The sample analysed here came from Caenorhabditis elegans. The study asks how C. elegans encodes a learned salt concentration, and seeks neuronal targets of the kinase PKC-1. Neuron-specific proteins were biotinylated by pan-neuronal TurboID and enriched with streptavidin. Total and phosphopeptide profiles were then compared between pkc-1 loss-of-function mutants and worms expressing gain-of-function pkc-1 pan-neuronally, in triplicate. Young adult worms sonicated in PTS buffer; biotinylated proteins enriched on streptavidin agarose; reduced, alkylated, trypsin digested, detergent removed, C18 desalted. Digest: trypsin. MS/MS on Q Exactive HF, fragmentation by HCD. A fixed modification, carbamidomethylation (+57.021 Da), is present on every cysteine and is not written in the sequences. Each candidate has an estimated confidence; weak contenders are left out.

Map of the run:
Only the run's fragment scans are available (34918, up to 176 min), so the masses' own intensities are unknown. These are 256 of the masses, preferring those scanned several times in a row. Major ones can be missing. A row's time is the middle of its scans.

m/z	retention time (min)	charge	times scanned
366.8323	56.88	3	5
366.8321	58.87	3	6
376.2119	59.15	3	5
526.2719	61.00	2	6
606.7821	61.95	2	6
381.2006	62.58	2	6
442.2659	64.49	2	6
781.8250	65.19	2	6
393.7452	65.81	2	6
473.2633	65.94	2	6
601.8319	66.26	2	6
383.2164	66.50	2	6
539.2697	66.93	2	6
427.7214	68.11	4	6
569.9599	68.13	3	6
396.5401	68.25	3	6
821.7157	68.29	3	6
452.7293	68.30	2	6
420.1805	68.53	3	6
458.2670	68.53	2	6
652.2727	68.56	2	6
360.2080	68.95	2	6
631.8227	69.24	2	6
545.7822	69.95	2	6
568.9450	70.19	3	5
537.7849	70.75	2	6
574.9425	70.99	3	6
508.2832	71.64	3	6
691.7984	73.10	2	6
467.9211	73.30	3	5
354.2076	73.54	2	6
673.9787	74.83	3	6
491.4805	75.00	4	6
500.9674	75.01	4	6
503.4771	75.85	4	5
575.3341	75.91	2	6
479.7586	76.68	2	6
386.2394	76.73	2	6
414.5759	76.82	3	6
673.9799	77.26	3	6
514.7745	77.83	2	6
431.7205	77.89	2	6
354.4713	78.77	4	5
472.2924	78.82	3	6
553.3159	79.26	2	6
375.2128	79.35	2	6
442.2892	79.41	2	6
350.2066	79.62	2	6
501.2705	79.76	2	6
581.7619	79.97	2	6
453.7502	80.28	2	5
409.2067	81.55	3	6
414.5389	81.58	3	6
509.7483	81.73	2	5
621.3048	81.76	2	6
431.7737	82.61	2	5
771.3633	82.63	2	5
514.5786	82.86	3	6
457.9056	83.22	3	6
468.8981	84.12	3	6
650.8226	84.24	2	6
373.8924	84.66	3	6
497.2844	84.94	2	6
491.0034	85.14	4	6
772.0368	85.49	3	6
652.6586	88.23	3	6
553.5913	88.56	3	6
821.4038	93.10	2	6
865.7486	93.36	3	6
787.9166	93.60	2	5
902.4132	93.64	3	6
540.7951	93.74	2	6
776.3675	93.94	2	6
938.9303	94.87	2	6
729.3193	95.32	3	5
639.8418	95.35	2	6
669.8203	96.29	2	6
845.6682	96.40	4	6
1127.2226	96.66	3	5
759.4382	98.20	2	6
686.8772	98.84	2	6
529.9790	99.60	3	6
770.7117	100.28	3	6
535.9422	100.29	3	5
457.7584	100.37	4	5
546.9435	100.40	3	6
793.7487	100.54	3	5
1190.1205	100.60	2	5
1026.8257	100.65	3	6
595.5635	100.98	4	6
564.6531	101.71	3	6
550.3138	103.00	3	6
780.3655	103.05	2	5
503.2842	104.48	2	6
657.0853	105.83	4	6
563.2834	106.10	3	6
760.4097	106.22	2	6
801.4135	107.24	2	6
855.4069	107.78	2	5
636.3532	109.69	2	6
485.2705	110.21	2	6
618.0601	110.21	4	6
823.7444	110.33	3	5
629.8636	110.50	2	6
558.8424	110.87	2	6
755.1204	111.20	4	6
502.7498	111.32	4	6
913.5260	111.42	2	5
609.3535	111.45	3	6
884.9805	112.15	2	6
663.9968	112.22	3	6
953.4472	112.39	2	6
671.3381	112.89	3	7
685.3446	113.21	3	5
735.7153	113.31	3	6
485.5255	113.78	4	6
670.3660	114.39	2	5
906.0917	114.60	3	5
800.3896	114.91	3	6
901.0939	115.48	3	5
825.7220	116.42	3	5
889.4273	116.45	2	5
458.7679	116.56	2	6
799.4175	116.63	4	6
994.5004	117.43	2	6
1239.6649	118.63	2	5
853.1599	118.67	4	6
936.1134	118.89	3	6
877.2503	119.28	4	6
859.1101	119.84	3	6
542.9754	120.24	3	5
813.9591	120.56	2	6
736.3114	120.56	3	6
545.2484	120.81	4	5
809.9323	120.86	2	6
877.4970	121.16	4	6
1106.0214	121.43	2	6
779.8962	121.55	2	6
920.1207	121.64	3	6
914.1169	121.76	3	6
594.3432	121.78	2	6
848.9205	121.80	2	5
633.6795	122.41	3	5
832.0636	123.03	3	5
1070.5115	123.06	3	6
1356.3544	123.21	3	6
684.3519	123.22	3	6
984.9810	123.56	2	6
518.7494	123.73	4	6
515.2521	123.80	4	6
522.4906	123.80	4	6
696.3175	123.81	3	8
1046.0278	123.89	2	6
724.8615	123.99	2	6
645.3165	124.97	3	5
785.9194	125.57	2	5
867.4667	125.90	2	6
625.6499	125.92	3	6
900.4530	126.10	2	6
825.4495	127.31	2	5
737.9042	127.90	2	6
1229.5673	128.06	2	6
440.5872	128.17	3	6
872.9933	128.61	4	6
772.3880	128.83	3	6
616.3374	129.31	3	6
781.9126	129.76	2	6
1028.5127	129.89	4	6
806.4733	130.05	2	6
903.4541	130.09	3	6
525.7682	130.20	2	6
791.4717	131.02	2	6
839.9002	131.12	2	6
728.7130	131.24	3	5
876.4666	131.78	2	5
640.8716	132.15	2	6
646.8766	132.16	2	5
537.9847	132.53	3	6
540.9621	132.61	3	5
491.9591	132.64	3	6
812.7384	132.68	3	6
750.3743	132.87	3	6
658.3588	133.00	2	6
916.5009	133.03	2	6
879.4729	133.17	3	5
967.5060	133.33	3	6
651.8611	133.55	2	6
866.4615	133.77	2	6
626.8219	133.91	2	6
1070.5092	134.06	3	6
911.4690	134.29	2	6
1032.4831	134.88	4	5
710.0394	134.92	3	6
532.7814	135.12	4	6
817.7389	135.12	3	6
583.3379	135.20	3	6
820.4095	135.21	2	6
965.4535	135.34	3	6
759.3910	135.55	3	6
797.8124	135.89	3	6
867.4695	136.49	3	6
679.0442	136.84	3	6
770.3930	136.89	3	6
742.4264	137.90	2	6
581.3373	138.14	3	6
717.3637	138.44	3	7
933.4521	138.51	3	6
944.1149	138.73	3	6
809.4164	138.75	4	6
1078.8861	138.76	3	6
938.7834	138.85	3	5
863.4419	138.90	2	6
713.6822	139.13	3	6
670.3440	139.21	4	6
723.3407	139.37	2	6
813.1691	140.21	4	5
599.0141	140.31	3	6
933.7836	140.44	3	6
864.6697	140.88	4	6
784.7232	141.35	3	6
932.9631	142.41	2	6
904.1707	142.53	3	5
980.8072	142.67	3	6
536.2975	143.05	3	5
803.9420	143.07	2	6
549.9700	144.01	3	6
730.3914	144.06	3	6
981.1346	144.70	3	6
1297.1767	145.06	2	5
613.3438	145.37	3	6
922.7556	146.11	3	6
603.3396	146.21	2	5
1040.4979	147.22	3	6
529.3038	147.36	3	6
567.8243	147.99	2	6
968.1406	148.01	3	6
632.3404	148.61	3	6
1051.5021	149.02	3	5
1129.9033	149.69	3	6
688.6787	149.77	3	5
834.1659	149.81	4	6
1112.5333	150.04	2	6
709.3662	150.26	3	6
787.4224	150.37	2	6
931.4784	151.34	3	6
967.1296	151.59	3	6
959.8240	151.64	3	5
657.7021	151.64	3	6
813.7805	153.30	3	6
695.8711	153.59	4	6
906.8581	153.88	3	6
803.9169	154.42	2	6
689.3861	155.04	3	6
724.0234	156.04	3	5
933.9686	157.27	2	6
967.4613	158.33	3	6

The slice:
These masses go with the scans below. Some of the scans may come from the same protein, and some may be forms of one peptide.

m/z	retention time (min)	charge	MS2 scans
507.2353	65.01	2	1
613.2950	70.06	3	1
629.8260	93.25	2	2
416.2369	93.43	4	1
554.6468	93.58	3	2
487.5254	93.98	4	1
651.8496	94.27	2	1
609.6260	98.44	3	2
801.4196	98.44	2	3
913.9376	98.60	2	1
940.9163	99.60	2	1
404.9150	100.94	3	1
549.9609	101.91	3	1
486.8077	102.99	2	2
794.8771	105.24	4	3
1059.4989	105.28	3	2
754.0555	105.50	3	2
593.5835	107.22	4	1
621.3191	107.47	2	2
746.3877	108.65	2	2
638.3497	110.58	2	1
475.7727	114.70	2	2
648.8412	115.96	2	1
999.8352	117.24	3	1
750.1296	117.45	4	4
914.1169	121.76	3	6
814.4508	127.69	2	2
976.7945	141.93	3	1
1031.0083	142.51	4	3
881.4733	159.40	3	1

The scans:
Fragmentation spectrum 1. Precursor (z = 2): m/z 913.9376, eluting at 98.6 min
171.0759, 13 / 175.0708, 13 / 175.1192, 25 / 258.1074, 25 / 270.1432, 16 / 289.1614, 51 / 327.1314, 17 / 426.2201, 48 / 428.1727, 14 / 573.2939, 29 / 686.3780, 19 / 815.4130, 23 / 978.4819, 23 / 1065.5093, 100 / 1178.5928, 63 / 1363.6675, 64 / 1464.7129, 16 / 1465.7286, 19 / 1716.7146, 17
Assignments:
175.1192  y1
289.1614  y2
426.2201  y3
573.2939  y4
686.3780  y5
815.4130  y6
978.4819  y7
1065.5093  y8
1178.5928  y9
1363.6675  y11
1464.7129  y12
175.0708  b2
258.1074  b3-H2O
1465.7286  y12 M+1
Candidate: SSTSTGQLSYELFHNR
Confidence in the match: 0.99

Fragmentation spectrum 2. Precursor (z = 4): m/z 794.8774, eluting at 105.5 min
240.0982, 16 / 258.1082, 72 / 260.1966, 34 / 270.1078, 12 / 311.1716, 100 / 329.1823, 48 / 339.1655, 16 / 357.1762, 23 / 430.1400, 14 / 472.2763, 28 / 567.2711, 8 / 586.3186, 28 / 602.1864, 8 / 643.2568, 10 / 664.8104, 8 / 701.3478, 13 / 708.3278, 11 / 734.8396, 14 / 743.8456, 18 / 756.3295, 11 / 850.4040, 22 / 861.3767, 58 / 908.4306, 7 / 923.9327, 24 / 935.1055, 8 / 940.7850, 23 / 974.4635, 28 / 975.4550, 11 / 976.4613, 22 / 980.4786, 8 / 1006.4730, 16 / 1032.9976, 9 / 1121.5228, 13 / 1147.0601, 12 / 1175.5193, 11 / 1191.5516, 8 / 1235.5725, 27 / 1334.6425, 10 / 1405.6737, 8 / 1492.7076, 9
Assignments:
260.1966  y2
472.2763  y4
586.3186  y5
701.3478  y6
861.3767  y7
974.4635  y8
1121.5228  y9
1235.5725  y10
1334.6425  y11
1405.6737  y12
1492.7076  y13
976.4613  y17++
1032.9976  y18++
908.4306  y24+++
940.7850  y25+++
258.1082  b3
357.1762  b4
240.0982  b3-H2O
339.1655  b4-H2O
329.1823  a4
270.1078  internal-PDG
430.1400  internal-PDGC
Candidate: EAGVPDGCVNIIHGQHSAVNFICDNPDIK
Confidence in the match: 0.99

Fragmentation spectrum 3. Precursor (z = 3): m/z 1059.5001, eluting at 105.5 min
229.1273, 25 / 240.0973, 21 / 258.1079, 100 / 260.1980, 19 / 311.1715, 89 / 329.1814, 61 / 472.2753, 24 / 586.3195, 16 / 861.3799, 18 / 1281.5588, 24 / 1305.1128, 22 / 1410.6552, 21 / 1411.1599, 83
Same neutral mass as scan 2, in a different charge state and at about the same time. The peaks in common include scan 2's b3, y2, y4, y5 and y7.
Assignments:
260.1980  y2
472.2753  y4
586.3195  y5
861.3799  y7
1410.6552  y25++
258.1079  b3
240.0973  b3-H2O
Candidate: EAGVPDGCVNIIHGQHSAVNFICDNPDIK
Confidence in the match: 0.60

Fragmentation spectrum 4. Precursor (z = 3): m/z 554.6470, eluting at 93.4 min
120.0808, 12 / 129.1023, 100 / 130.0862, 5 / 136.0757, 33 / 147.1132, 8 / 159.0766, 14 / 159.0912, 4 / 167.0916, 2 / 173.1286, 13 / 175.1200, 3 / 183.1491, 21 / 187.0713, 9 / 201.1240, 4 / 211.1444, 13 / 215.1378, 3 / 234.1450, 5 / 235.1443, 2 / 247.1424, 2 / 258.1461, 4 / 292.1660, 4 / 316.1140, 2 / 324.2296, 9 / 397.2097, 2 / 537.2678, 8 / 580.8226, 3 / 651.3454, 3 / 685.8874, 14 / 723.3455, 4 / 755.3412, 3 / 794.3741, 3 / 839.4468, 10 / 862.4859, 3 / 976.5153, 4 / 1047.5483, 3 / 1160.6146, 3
Assignments:
147.1132  y1
234.1450  y2
397.2097  y3
839.4468  y7
976.5153  y8
1047.5483  y9
580.8226  y10++
685.8874  y12++
292.1660  b2
129.1023  y1-H2O
130.0862  y1-NH3
324.2296  internal-PIL
136.0757  imm. Y
Candidate: YKPILAHSIELYSK
Confidence in the match: 0.99

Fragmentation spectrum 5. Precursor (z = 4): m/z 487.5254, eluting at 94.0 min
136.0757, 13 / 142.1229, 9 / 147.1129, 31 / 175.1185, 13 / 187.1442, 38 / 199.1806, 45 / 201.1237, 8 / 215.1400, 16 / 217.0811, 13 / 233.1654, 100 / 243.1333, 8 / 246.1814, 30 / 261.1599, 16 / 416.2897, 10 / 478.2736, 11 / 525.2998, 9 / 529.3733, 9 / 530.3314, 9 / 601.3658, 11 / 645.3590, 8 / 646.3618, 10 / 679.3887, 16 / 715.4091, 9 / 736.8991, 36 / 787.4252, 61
Assignments:
147.1129  y1
246.1814  y2
416.2897  y4
529.3733  y5
679.3887  y12++
736.8991  y13++
787.4252  y14++
261.1599  b2
233.1654  a2
187.1442  internal-LT-CO
215.1400  internal-LT
217.0811  internal-TD
243.1333  internal-EI
Candidate: FLLTDEGQKKEEIGLVK
Confidence in the match: 0.99

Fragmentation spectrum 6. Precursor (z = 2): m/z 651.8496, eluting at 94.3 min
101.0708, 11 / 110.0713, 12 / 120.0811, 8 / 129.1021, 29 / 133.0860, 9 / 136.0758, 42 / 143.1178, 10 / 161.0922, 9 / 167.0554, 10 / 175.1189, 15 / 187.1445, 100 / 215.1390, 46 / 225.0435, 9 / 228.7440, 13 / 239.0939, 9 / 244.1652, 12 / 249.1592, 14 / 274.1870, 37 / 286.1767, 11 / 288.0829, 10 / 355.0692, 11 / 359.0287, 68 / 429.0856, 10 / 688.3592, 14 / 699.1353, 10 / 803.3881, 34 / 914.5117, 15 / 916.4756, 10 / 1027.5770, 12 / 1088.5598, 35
Assignments:
175.1189  y1
274.1870  y2
688.3592  y6
803.3881  y7
916.4756  y8
1088.5598  y10
215.1390  b2
286.1767  b3
187.1445  a2
Candidate: TIATLN(+0.98)GLEDVR
Confidence in the match: 0.99

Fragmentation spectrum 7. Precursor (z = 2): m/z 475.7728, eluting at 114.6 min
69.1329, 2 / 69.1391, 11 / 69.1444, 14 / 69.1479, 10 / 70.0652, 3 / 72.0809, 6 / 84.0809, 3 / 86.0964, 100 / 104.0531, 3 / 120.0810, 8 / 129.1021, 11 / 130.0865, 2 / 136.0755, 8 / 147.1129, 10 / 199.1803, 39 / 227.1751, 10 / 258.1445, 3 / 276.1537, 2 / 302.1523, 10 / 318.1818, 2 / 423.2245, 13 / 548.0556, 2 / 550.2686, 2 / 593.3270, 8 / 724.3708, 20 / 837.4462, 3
Assignments: none made
Candidate: no peptide assigned

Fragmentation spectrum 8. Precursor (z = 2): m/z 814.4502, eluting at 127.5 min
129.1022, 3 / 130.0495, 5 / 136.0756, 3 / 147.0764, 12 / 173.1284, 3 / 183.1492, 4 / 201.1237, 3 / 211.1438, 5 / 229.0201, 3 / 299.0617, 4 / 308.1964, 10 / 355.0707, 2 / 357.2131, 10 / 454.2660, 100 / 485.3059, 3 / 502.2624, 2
Assignments:
147.0764  y1
357.2131  y3
454.2660  y4
130.0495  y1-NH3
502.2624  b5-H2O
173.1284  internal-SL-CO
183.1492  internal-IP-CO
201.1237  internal-SL
211.1438  internal-IP
308.1964  internal-IPP
Candidate: LFATSLETPTIPPIQ
Confidence in the match: 0.60

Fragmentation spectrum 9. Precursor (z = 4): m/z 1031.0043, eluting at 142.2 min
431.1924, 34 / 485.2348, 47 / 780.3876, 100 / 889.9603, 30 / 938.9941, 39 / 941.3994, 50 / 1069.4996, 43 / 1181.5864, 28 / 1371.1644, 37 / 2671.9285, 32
Assignments:
941.3994  y7
1069.4996  y8
938.9941  y17++
485.2348  b5
1181.5864  b12
431.1924  internal-PGFE
Candidate: EGAQVPLDGSNITVPGFEN(+0.98)GNFVGPTILAGVKPNMTCYR
Confidence in the match: 0.50
Next best: EGAQVPLDGSNITVPGFENGN(+0.98)FVGPTILAGVKPNMTCYR - 0.05

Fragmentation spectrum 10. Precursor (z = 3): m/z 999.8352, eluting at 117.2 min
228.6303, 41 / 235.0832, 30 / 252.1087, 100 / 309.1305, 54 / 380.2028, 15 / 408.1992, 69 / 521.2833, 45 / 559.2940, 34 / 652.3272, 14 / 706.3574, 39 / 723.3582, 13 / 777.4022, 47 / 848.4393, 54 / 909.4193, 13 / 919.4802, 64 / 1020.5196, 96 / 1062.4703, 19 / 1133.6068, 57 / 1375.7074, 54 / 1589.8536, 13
Assignments:
559.2940  y6
706.3574  y7
777.4022  y8
848.4393  y9
919.4802  y10
1020.5196  y11
1133.6068  y12
1375.7074  y14
1589.8536  y16
252.1087  b2
309.1305  b3
408.1992  b4
521.2833  b5
652.3272  b6
723.3582  b7
909.4193  b9
235.0832  b2-NH3
380.2028  a4
Candidate: NHGVIMADANKEQTLNQLTAAAFGAAGQR
Confidence in the match: 0.99

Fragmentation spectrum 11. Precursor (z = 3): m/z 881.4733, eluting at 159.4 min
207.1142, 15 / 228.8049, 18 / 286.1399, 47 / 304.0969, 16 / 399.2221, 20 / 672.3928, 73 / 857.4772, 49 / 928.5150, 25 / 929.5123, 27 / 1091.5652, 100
Assignments:
672.3928  y6
857.4772  y8
928.5150  y9
1091.5652  y10
286.1399  b3
399.2221  b4
929.5123  y9 M+1
Candidate: DGIIDLLAGTAGGIANVYAGQPLDTVK
Confidence in the match: 0.60

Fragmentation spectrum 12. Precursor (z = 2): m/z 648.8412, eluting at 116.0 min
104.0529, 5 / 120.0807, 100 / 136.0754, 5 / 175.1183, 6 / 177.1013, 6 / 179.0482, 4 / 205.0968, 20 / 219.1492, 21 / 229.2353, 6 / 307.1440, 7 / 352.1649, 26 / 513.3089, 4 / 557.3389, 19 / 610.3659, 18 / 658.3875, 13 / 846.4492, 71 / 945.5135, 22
Assignments:
175.1183  y1
557.3389  y5
658.3875  y6
846.4492  y8
945.5135  y9
205.0968  b2
352.1649  b3
177.1013  a2
104.0529  imm. M
120.0807  imm. F
Candidate: GFFVGMTPTLAR
Confidence in the match: 0.99

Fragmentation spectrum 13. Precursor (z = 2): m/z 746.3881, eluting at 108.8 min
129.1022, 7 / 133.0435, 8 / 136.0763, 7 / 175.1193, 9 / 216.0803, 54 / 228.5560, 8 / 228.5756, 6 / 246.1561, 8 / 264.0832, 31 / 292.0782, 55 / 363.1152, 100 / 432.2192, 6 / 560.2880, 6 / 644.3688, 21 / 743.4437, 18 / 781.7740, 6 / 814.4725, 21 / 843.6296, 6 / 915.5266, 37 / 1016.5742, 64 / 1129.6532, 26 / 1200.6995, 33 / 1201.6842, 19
Assignments:
175.1193  y1
246.1561  y2
432.2192  y4
644.3688  y6
743.4437  y7
814.4725  y8
915.5266  y9
1016.5742  y10
1129.6532  y11
1200.6995  y12
292.0782  b2
363.1152  b3
133.0435  a1
264.0832  a2
Candidate: CMALTTAVLVGEAR
Confidence in the match: 0.99

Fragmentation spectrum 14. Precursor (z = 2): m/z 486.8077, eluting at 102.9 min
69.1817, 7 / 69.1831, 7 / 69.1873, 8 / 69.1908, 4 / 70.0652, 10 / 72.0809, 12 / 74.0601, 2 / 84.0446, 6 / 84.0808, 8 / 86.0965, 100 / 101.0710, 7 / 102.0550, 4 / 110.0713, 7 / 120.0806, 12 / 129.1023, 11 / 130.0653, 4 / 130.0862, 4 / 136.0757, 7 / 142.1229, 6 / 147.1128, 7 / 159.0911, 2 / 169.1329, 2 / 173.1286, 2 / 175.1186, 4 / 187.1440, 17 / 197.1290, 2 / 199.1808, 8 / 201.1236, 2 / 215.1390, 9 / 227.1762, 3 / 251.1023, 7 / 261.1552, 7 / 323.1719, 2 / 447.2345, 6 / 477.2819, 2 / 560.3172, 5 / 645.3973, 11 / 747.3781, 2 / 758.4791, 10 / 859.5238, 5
Assignments:
147.1128  y1
645.3973  y6
758.4791  y7
859.5238  y8
215.1390  b2
129.1023  y1-H2O
130.0862  y1-NH3
197.1290  b2-H2O
187.1440  a2
173.1286  internal-LS-CO
201.1236  internal-LS
74.0601  imm. T
84.0446  imm. Q-NH3
84.0808  imm. K-NH3
86.0965  imm. L/I
101.0710  imm. Q
Candidate: LTIGQLSLK
Confidence in the match: 0.99

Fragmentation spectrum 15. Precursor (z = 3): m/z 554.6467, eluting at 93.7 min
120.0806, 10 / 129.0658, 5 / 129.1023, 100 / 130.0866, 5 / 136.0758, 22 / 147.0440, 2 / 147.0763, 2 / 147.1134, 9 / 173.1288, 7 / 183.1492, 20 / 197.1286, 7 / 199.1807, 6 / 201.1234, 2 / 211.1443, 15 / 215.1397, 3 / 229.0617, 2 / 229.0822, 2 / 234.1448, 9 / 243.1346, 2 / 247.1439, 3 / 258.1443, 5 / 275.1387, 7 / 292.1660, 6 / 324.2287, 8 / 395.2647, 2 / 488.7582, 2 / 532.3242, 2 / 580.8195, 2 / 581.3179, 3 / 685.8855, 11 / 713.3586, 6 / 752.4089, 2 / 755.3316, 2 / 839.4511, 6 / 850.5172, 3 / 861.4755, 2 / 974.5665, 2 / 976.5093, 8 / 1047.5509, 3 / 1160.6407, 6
Same precursor as scan 4 and at about the same time. Recurring here: scan 4's b2, y1, y2, y7, y8, y9, y10++ and y12++.
Assignments:
147.1134  y1
234.1448  y2
839.4511  y7
976.5093  y8
488.7582  y8++
1047.5509  y9
1160.6407  y10
580.8195  y10++
685.8855  y12++
292.1660  b2
129.1023  y1-H2O
130.0866  y1-NH3
275.1387  b2-NH3
324.2287  internal-PIL
395.2647  internal-PILA
532.3242  internal-PILAH
136.0758  imm. Y
581.3179  y10++ M+1
Candidate: YKPILAHSIELYSK
Confidence in the match: 0.99

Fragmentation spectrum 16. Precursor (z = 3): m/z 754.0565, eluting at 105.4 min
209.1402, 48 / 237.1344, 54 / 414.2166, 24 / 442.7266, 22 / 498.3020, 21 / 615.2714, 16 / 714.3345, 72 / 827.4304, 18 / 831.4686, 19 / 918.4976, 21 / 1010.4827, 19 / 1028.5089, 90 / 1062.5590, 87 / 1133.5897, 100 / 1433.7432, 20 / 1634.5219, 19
Assignments:
498.3020  y4
831.4686  y7
918.4976  y8
1062.5590  y10
1133.5897  y11
1433.7432  y15
237.1344  b2
615.2714  b5
714.3345  b6
827.4304  b7
414.2166  b7++
442.7266  b8++
1028.5089  b10
1010.4827  b10-H2O
209.1402  a2
Candidate: HVFACVLGSGVAGSSVAYHLTK
Confidence in the match: 0.99

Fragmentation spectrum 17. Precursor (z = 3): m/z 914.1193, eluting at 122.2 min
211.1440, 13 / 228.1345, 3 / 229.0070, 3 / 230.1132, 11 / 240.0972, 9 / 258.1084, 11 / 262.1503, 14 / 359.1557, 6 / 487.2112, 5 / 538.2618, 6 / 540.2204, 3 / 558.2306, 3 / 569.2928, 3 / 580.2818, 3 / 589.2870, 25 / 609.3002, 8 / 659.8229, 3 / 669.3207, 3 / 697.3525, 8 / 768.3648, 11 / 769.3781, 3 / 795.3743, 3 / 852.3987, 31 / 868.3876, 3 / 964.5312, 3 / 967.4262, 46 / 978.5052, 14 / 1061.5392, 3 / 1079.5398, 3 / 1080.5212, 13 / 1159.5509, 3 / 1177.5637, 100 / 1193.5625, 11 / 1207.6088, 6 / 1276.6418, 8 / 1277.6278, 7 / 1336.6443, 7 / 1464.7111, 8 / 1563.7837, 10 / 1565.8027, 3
Assignments: none made
Candidate: no reliable match

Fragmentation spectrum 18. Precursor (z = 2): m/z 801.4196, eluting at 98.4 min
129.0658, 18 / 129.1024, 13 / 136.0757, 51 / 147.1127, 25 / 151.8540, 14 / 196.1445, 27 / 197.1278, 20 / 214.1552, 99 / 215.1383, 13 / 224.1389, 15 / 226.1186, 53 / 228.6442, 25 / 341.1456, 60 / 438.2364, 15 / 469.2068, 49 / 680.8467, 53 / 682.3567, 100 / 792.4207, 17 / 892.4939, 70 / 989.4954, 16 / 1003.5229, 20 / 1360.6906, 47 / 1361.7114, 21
Assignments:
147.1127  y1
438.2364  y3
682.3567  y5
892.4939  y7
1360.6906  y11
680.8467  y11++
129.1024  y1-H2O
1003.5229  y8-NH3
224.1389  b2-H2O
214.1552  a2
792.4207  precursor-H2O++
226.1186  internal-PQ
341.1456  internal-PQD
469.2068  internal-PQDQ
136.0757  imm. Y
Candidate: QLPQDQPLPFYQK
Confidence in the match: 0.90

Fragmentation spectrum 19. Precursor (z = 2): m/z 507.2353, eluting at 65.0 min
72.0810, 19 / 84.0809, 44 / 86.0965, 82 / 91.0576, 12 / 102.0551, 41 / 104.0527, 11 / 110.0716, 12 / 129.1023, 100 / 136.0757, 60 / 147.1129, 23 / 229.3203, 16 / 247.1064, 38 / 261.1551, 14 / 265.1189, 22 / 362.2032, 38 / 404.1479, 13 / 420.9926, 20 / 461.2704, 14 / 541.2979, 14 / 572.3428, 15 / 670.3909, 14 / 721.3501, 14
Assignments:
147.1129  y1
261.1551  y2
362.2032  y3
461.2704  y4
721.3501  y6
129.1023  y1-H2O
404.1479  b3-H2O
102.0551  a1
265.1189  a2
72.0810  imm. V
84.0809  imm. K-NH3
104.0527  imm. M
136.0757  imm. Y
Candidate: EYEMVTNK
Confidence in the match: 0.95

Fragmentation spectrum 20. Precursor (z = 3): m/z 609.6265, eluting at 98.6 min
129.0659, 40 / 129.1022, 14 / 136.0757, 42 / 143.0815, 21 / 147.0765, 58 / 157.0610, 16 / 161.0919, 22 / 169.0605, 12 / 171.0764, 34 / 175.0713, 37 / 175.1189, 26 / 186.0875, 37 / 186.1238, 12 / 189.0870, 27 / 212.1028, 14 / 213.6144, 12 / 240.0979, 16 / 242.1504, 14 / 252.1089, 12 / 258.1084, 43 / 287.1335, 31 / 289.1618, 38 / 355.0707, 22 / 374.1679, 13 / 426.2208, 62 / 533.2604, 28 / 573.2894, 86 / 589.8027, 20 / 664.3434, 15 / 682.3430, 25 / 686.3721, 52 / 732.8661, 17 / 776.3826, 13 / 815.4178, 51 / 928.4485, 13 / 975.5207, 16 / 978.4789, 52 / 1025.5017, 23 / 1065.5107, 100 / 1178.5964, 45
The same neutral mass as scan 1, at another charge and at about the same time. The peaks in common include scan 1's y2, y3, y4, y5, y6, y7, y8 and y9.
Assignments:
175.1189  y1
289.1618  y2
426.2208  y3
213.6144  y3++
573.2894  y4
686.3721  y5
815.4178  y6
978.4789  y7
1065.5107  y8
533.2604  y8++
1178.5964  y9
589.8027  y9++
682.3430  y11++
732.8661  y12++
776.3826  y13++
175.0713  b2
157.0610  b2-H2O
258.1084  b3-H2O
147.0765  a2
161.0919  internal-ST-CO
171.0764  internal-ST-H2O
186.0875  internal-GQ
189.0870  internal-ST
242.1504  internal-QL
252.1089  internal-HN
287.1335  internal-TGQ
374.1679  internal-STGQ
136.0757  imm. Y
Candidate: SSTSTGQLSYELFHNR
Confidence in the match: 0.99

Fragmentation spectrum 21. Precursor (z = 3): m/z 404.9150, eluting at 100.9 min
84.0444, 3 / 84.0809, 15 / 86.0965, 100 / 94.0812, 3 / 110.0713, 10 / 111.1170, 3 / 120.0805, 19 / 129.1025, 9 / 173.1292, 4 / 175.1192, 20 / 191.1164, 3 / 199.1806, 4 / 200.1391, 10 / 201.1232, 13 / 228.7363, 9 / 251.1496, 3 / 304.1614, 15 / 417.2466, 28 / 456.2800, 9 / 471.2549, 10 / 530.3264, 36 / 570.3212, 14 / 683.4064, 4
Assignments:
175.1192  y1
304.1614  y2
417.2466  y3
530.3264  y4
471.2549  b4
570.3212  b5
683.4064  b6
200.1391  a2
456.2800  internal-IKDV
84.0444  imm. E-H2O
84.0809  imm. K-NH3
86.0965  imm. L/I
Candidate: NIKDVLLLER
Confidence in the match: 0.99

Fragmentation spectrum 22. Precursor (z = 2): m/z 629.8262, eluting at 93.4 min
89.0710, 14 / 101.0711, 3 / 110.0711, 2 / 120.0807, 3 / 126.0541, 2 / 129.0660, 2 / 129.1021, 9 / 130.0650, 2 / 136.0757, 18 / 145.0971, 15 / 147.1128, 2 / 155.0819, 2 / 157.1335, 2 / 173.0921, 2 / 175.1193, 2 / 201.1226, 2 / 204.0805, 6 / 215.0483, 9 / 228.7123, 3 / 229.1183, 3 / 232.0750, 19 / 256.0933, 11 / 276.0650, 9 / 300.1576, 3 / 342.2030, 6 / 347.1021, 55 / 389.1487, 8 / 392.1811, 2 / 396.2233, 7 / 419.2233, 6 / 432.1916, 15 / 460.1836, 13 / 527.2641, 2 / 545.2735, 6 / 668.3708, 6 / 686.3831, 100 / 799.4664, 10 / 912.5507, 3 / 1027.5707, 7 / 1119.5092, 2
Assignments:
147.1128  y1
419.2233  y4
686.3831  y7
799.4664  y8
912.5507  y9
1027.5707  y10
232.0750  b2
347.1021  b3
460.1836  b4
129.1021  y1-H2O
668.3708  y7-H2O
204.0805  a2
432.1916  a4
155.0819  internal-PG
201.1226  internal-DL-CO
229.1183  internal-DL
276.0650  internal-CD
342.2030  internal-DLI
389.1487  internal-CDL
396.2233  internal-PGLQ
101.0711  imm. Q
Candidate: ACDLIPGLQGSK
Confidence in the match: 0.99

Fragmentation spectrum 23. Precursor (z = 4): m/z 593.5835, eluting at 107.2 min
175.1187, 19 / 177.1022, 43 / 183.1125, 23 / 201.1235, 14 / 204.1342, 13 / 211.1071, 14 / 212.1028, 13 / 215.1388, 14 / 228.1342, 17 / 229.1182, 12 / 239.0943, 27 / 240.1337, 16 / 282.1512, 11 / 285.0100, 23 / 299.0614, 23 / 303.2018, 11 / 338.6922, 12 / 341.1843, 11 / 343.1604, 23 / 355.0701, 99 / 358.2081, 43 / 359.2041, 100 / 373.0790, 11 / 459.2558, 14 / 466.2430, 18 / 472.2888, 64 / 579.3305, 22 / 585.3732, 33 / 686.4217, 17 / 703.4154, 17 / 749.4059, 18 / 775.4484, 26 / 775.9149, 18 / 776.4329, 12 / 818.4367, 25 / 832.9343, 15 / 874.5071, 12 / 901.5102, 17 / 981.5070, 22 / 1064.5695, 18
Assignments:
358.2081  y3
459.2558  y4
749.4059  y13++
201.1235  b2
466.2430  b5
579.3305  b6
338.6922  b7++
775.4484  b8
874.5071  b9
341.1843  y3-NH3
183.1125  b2-H2O
240.1337  b3-H2O
Candidate: LSGHALPVVVVEHQYAVLTPNK
Confidence in the match: 0.90
Another precursor seems to contribute: LNDLEKYTNTLLPSR, charge 3, m/z 592.99; its peaks: y1 175.1187, b2 228.1342, b3 343.1604, y3 359.2041, y4 472.2888, y5 585.3732, y6 686.4217, y8 901.5102, y9 1064.5695

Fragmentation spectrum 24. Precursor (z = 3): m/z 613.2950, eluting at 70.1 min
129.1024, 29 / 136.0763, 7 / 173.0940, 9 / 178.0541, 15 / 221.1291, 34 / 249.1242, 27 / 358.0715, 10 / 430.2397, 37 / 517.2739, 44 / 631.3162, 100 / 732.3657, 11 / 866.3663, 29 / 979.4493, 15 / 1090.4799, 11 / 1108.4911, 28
Assignments:
430.2397  y4
517.2739  y5
631.3162  y6
1108.4911  b10
732.3657  b7-H2O
1090.4799  b10-H2O
173.0940  a2
Candidate: EALLHGEEDNVNSPSAR
Confidence in the match: 0.90

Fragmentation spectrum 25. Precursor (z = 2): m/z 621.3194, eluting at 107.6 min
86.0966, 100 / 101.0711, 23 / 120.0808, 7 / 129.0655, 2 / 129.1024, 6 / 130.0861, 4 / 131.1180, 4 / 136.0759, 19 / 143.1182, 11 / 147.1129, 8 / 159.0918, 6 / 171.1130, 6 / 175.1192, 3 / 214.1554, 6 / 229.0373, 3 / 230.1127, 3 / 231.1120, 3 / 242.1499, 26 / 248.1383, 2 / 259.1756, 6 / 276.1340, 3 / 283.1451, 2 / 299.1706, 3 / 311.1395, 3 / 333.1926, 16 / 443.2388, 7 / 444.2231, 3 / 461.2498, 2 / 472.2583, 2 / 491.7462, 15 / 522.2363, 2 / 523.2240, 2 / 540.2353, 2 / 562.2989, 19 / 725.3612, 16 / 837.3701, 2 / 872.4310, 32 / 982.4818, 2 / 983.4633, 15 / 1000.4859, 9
Assignments:
147.1129  y1
333.1926  y2
461.2498  y3
562.2989  y4
725.3612  y5
872.4310  y6
1000.4859  y7
129.0655  b2
242.1499  b3
129.1024  y1-H2O
130.0861  y1-NH3
443.2388  y3-H2O
444.2231  y3-NH3
982.4818  y7-H2O
983.4633  y7-NH3
491.7462  y7-H2O++
101.0711  a2
214.1554  a3
143.1182  internal-GI-CO
171.1130  internal-GI
230.1127  internal-TQ
248.1383  internal-QF-CO
276.1340  internal-QF
283.1451  internal-FY-CO
299.1706  internal-GIQ
311.1395  internal-FY
86.0966  imm. L/I
120.0808  imm. F
136.0759  imm. Y
159.0918  imm. W
Candidate: AGIQFYTQWK
Confidence in the match: 0.99

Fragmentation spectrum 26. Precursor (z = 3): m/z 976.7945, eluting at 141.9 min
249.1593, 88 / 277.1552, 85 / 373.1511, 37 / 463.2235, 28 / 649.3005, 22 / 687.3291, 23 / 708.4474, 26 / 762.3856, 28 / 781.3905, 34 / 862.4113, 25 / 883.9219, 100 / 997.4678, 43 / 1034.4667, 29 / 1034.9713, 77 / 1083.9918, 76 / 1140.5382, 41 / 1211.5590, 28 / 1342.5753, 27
Assignments:
781.3905  y6
997.4678  y8
883.9219  y15++
1034.4667  y18++
1083.9918  y19++
1140.5382  y20++
277.1552  b2
463.2235  b4
649.3005  b5
762.3856  b6
249.1593  a2
373.1511  internal-ADW
Candidate: YLADWIVDGEPPAELFDTDASRYER
Confidence in the match: 0.90

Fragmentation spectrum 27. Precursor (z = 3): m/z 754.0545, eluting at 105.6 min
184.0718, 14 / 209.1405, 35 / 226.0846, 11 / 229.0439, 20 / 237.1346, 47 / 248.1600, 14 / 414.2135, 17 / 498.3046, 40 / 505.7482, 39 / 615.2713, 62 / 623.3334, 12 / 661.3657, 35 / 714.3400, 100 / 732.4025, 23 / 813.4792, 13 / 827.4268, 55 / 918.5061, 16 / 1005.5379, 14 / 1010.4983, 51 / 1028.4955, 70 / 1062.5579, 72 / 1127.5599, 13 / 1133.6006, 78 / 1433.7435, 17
The same precursor as scan 16 and at about the same time. Recurring here: that scan's b7, b7++, b10, y4, y8, y10, y11 and y15.
Assignments:
248.1600  y2
498.3046  y4
661.3657  y5
732.4025  y6
918.5061  y8
1005.5379  y9
1062.5579  y10
1133.6006  y11
1433.7435  y15
237.1346  b2
615.2713  b5
714.3400  b6
827.4268  b7
414.2135  b7++
1028.4955  b10
1127.5599  b11
1010.4983  b10-H2O
505.7482  b10-H2O++
209.1405  a2
Candidate: HVFACVLGSGVAGSSVAYHLTK
Confidence in the match: 0.99

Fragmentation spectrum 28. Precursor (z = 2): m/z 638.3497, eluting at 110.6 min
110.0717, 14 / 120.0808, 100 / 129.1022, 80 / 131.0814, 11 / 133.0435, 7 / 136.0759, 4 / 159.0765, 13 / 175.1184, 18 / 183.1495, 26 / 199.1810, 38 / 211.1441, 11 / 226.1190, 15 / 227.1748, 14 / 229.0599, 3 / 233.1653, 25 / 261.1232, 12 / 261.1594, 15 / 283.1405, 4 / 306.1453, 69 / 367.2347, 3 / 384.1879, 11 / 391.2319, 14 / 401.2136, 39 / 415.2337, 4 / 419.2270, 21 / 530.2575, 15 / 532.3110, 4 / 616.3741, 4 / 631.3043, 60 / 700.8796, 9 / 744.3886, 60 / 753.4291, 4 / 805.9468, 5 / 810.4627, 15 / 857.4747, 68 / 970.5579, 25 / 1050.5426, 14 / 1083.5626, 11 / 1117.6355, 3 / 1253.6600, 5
Assignments:
175.1184  y1
401.2136  y3
530.2575  y4
631.3043  y5
744.3886  y6
857.4747  y7
970.5579  y8
1117.6355  y9
159.0765  b2
306.1453  b3
419.2270  b4
532.3110  b5
384.1879  y3-NH3
1083.5626  b10-H2O
131.0814  a2
391.2319  a4
199.1810  internal-IL-CO
227.1748  internal-IL
233.1653  internal-FI-CO
261.1594  internal-FI
120.0808  imm. F
Candidate: SAFILLTEPER
Confidence in the match: 0.99

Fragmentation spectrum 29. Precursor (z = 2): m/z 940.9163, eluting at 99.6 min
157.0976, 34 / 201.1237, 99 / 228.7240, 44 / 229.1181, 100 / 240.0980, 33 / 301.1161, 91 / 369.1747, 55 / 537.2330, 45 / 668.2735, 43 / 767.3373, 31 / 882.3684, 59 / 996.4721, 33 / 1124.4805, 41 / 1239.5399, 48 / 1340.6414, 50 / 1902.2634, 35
Assignments:
537.2330  y4
668.2735  y5
767.3373  y6
882.3684  y7
229.1181  b2
201.1237  a2
301.1161  internal-QGD
Candidate: VEQGDIDELDVMCTEK
Confidence in the match: 0.90

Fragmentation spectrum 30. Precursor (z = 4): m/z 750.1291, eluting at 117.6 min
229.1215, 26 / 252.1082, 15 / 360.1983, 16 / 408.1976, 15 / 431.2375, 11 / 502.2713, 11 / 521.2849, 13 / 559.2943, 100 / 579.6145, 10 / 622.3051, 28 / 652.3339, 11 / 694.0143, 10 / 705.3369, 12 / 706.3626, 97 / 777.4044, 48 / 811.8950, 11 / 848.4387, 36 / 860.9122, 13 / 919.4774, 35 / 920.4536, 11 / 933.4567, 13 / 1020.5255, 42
The same neutral mass as scan 10, at another charge and at about the same time. Shared peaks include scan 10's b5, b6, y6, y7, y8, y9, y10 and y11.
Assignments:
360.1983  y3
431.2375  y4
502.2713  y5
559.2943  y6
706.3626  y7
777.4044  y8
848.4387  y9
919.4774  y10
1020.5255  y11
252.1082  b2
408.1976  b4
521.2849  b5
652.3339  b6
811.8950  b15++
579.6145  b16+++
622.3051  b17+++
705.3369  b7-H2O
Candidate: NHGVIMADANKEQTLNQLTAAAFGAAGQR
Confidence in the match: 0.99

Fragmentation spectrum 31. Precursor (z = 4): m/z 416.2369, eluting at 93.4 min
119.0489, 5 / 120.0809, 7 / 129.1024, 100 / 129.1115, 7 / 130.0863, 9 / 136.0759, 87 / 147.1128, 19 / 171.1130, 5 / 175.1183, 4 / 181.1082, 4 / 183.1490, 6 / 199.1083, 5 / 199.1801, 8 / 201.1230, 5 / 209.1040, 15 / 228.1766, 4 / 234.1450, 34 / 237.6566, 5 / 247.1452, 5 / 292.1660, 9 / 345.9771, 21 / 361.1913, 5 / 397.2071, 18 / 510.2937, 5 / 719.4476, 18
Same neutral mass as scan 15, at another charge and at about the same time. Shared peaks include that scan's b2, y1 and y2.
Assignments:
147.1128  y1
234.1450  y2
397.2071  y3
199.1083  y3++
510.2937  y4
292.1660  b2
129.1024  y1-H2O
130.0863  y1-NH3
181.1082  internal-AH-CO
201.1230  internal-SI
209.1040  internal-AH
136.0759  imm. Y
Candidate: YKPILAHSIELYSK
Confidence in the match: 0.90

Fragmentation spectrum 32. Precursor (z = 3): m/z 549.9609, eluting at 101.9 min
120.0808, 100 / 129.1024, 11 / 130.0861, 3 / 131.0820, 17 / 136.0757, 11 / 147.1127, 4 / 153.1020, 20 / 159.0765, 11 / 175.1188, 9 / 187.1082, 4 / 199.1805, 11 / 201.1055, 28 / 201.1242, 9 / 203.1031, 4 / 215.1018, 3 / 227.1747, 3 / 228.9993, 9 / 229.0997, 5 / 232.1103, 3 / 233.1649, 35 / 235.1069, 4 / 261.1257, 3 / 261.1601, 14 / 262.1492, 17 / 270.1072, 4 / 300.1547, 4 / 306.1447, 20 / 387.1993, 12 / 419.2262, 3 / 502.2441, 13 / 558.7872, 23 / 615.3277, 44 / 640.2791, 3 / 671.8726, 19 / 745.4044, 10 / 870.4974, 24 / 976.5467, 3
Relative to scan 28, the neutral mass is about 372.18 Da heavier. Recurring here: scan 28's b2, b3, b4 and y1.
Assignments:
175.1188  y1
262.1492  y2
387.1993  y6++
502.2441  y8++
558.7872  y9++
615.3277  y10++
671.8726  y11++
745.4044  y12++
159.0765  b2
306.1447  b3
419.2262  b4
131.0820  a2
199.1805  internal-IL-CO
227.1747  internal-IL
233.1649  internal-FI-CO
261.1601  internal-FI
120.0808  imm. F
Candidate: SAFILLTEPERESR
Confidence in the match: 0.99

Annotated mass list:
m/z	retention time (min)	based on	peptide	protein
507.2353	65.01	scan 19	EYEMVTNK	Dimethylglycine dehydrogenase, mitochondrial (A0A486WV52)
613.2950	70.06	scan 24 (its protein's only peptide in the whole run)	EALLHGEEDNVNSPSAR	rpoa-1 (rests on one peptide)
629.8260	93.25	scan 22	ACDLIPGLQGSK	Dimethylglycine dehydrogenase, mitochondrial (A0A486WV52)
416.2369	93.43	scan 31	YKPILAHSIELYSK	Dimethylglycine dehydrogenase, mitochondrial (A0A486WV52)
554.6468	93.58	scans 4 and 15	YKPILAHSIELYSK	Dimethylglycine dehydrogenase, mitochondrial (A0A486WV52)
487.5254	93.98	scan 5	FLLTDEGQKKEEIGLVK	Mitochondrial ornithine transporter 1 (Q10050)
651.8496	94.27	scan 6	TIATLN(+0.98)GLEDVR	Mitochondrial ornithine transporter 1 (Q10050)
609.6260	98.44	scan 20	SSTSTGQLSYELFHNR	Dimethylglycine dehydrogenase, mitochondrial (A0A486WV52)
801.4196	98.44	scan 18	QLPQDQPLPFYQK	slc-25a10
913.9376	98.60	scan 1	SSTSTGQLSYELFHNR	Dimethylglycine dehydrogenase, mitochondrial (A0A486WV52)
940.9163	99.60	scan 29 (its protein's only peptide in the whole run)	VEQGDIDELDVMCTEK	snn-1 (rests on one peptide)
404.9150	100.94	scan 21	NIKDVLLLER	Dimethylglycine dehydrogenase, mitochondrial (A0A486WV52)
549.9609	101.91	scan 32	SAFILLTEPERESR	Dimethylglycine dehydrogenase, mitochondrial (A0A486WV52)
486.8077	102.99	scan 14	LTIGQLSLK	slc-25a10
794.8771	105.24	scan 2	EAGVPDGCVNIIHGQHSAVNFICDNPDIK	alh-8
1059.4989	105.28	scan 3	EAGVPDGCVNIIHGQHSAVNFICDNPDIK (uncertain)	alh-8, if the peptide is right
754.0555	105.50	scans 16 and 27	HVFACVLGSGVAGSSVAYHLTK	Dimethylglycine dehydrogenase, mitochondrial (A0A486WV52)
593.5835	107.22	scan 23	LSGHALPVVVVEHQYAVLTPNK	Dimethylglycine dehydrogenase, mitochondrial (A0A486WV52)
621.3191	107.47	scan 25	AGIQFYTQWK	alh-8
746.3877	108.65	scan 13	CMALTTAVLVGEAR	alh-8
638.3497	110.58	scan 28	SAFILLTEPER	Dimethylglycine dehydrogenase, mitochondrial (A0A486WV52)
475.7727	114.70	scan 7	unassigned	-
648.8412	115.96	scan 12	GFFVGMTPTLAR	Mitochondrial ornithine transporter 1 (Q10050)
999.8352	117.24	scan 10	NHGVIMADANKEQTLNQLTAAAFGAAGQR	alh-8
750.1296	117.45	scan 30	NHGVIMADANKEQTLNQLTAAAFGAAGQR	alh-8
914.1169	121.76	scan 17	unassigned	-
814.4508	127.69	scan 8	LFATSLETPTIPPIQ (uncertain)	Dimethylglycine dehydrogenase, mitochondrial (A0A486WV52), if the peptide is right
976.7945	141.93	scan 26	YLADWIVDGEPPAELFDTDASRYER	Dimethylglycine dehydrogenase, mitochondrial (A0A486WV52)
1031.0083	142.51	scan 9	EGAQVPLDGSNITVPGFEN(+0.98)GNFVGPTILAGVKPNMTCYR (only a guess)	alh-8, if the peptide is right
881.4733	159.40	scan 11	DGIIDLLAGTAGGIANVYAGQPLDTVK (uncertain)	Mitochondrial ornithine transporter 1 (Q10050), if the peptide is right

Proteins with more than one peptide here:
- Scans 1, 4, 15, 16, 19, 20, 21, 22, 23, 26, 27, 28, 31 and 32: 10 peptides of Dimethylglycine dehydrogenase, mitochondrial (CELE_Y37E3.17, A0A486WV52). These scans cover residues 27-48, 50-59, 86-99, 244-265, 333-344, 388-412, 489-496, 559-572 and 644-659 of its 833 residues. Scan 8 may belong here too.
- Scans 2, 10, 13, 25 and 30: 4 peptides of Probable methylmalonate-semialdehyde/malonate-semialdehyde dehydrogenase [acylating], mitochondrial (alh-8, P52713). These scans cover residues 217-245, 278-320 and 491-500 of its 523 residues. Scans 3 and 9 may belong here too.
- Scans 5, 6 and 12: 3 peptides of Mitochondrial ornithine transporter 1 (CELE_T10F2.2, Q10050). These scans cover residues 104-115, 174-185 and 202-218 of its 301 residues. Scan 11 may belong here too.
- Scans 14 and 18: 2 peptides of Mitochondrial dicarboxylate carrier (slc-25a10, G5EE96). These scans cover residues 44-52 and 90-102 of its 290 residues.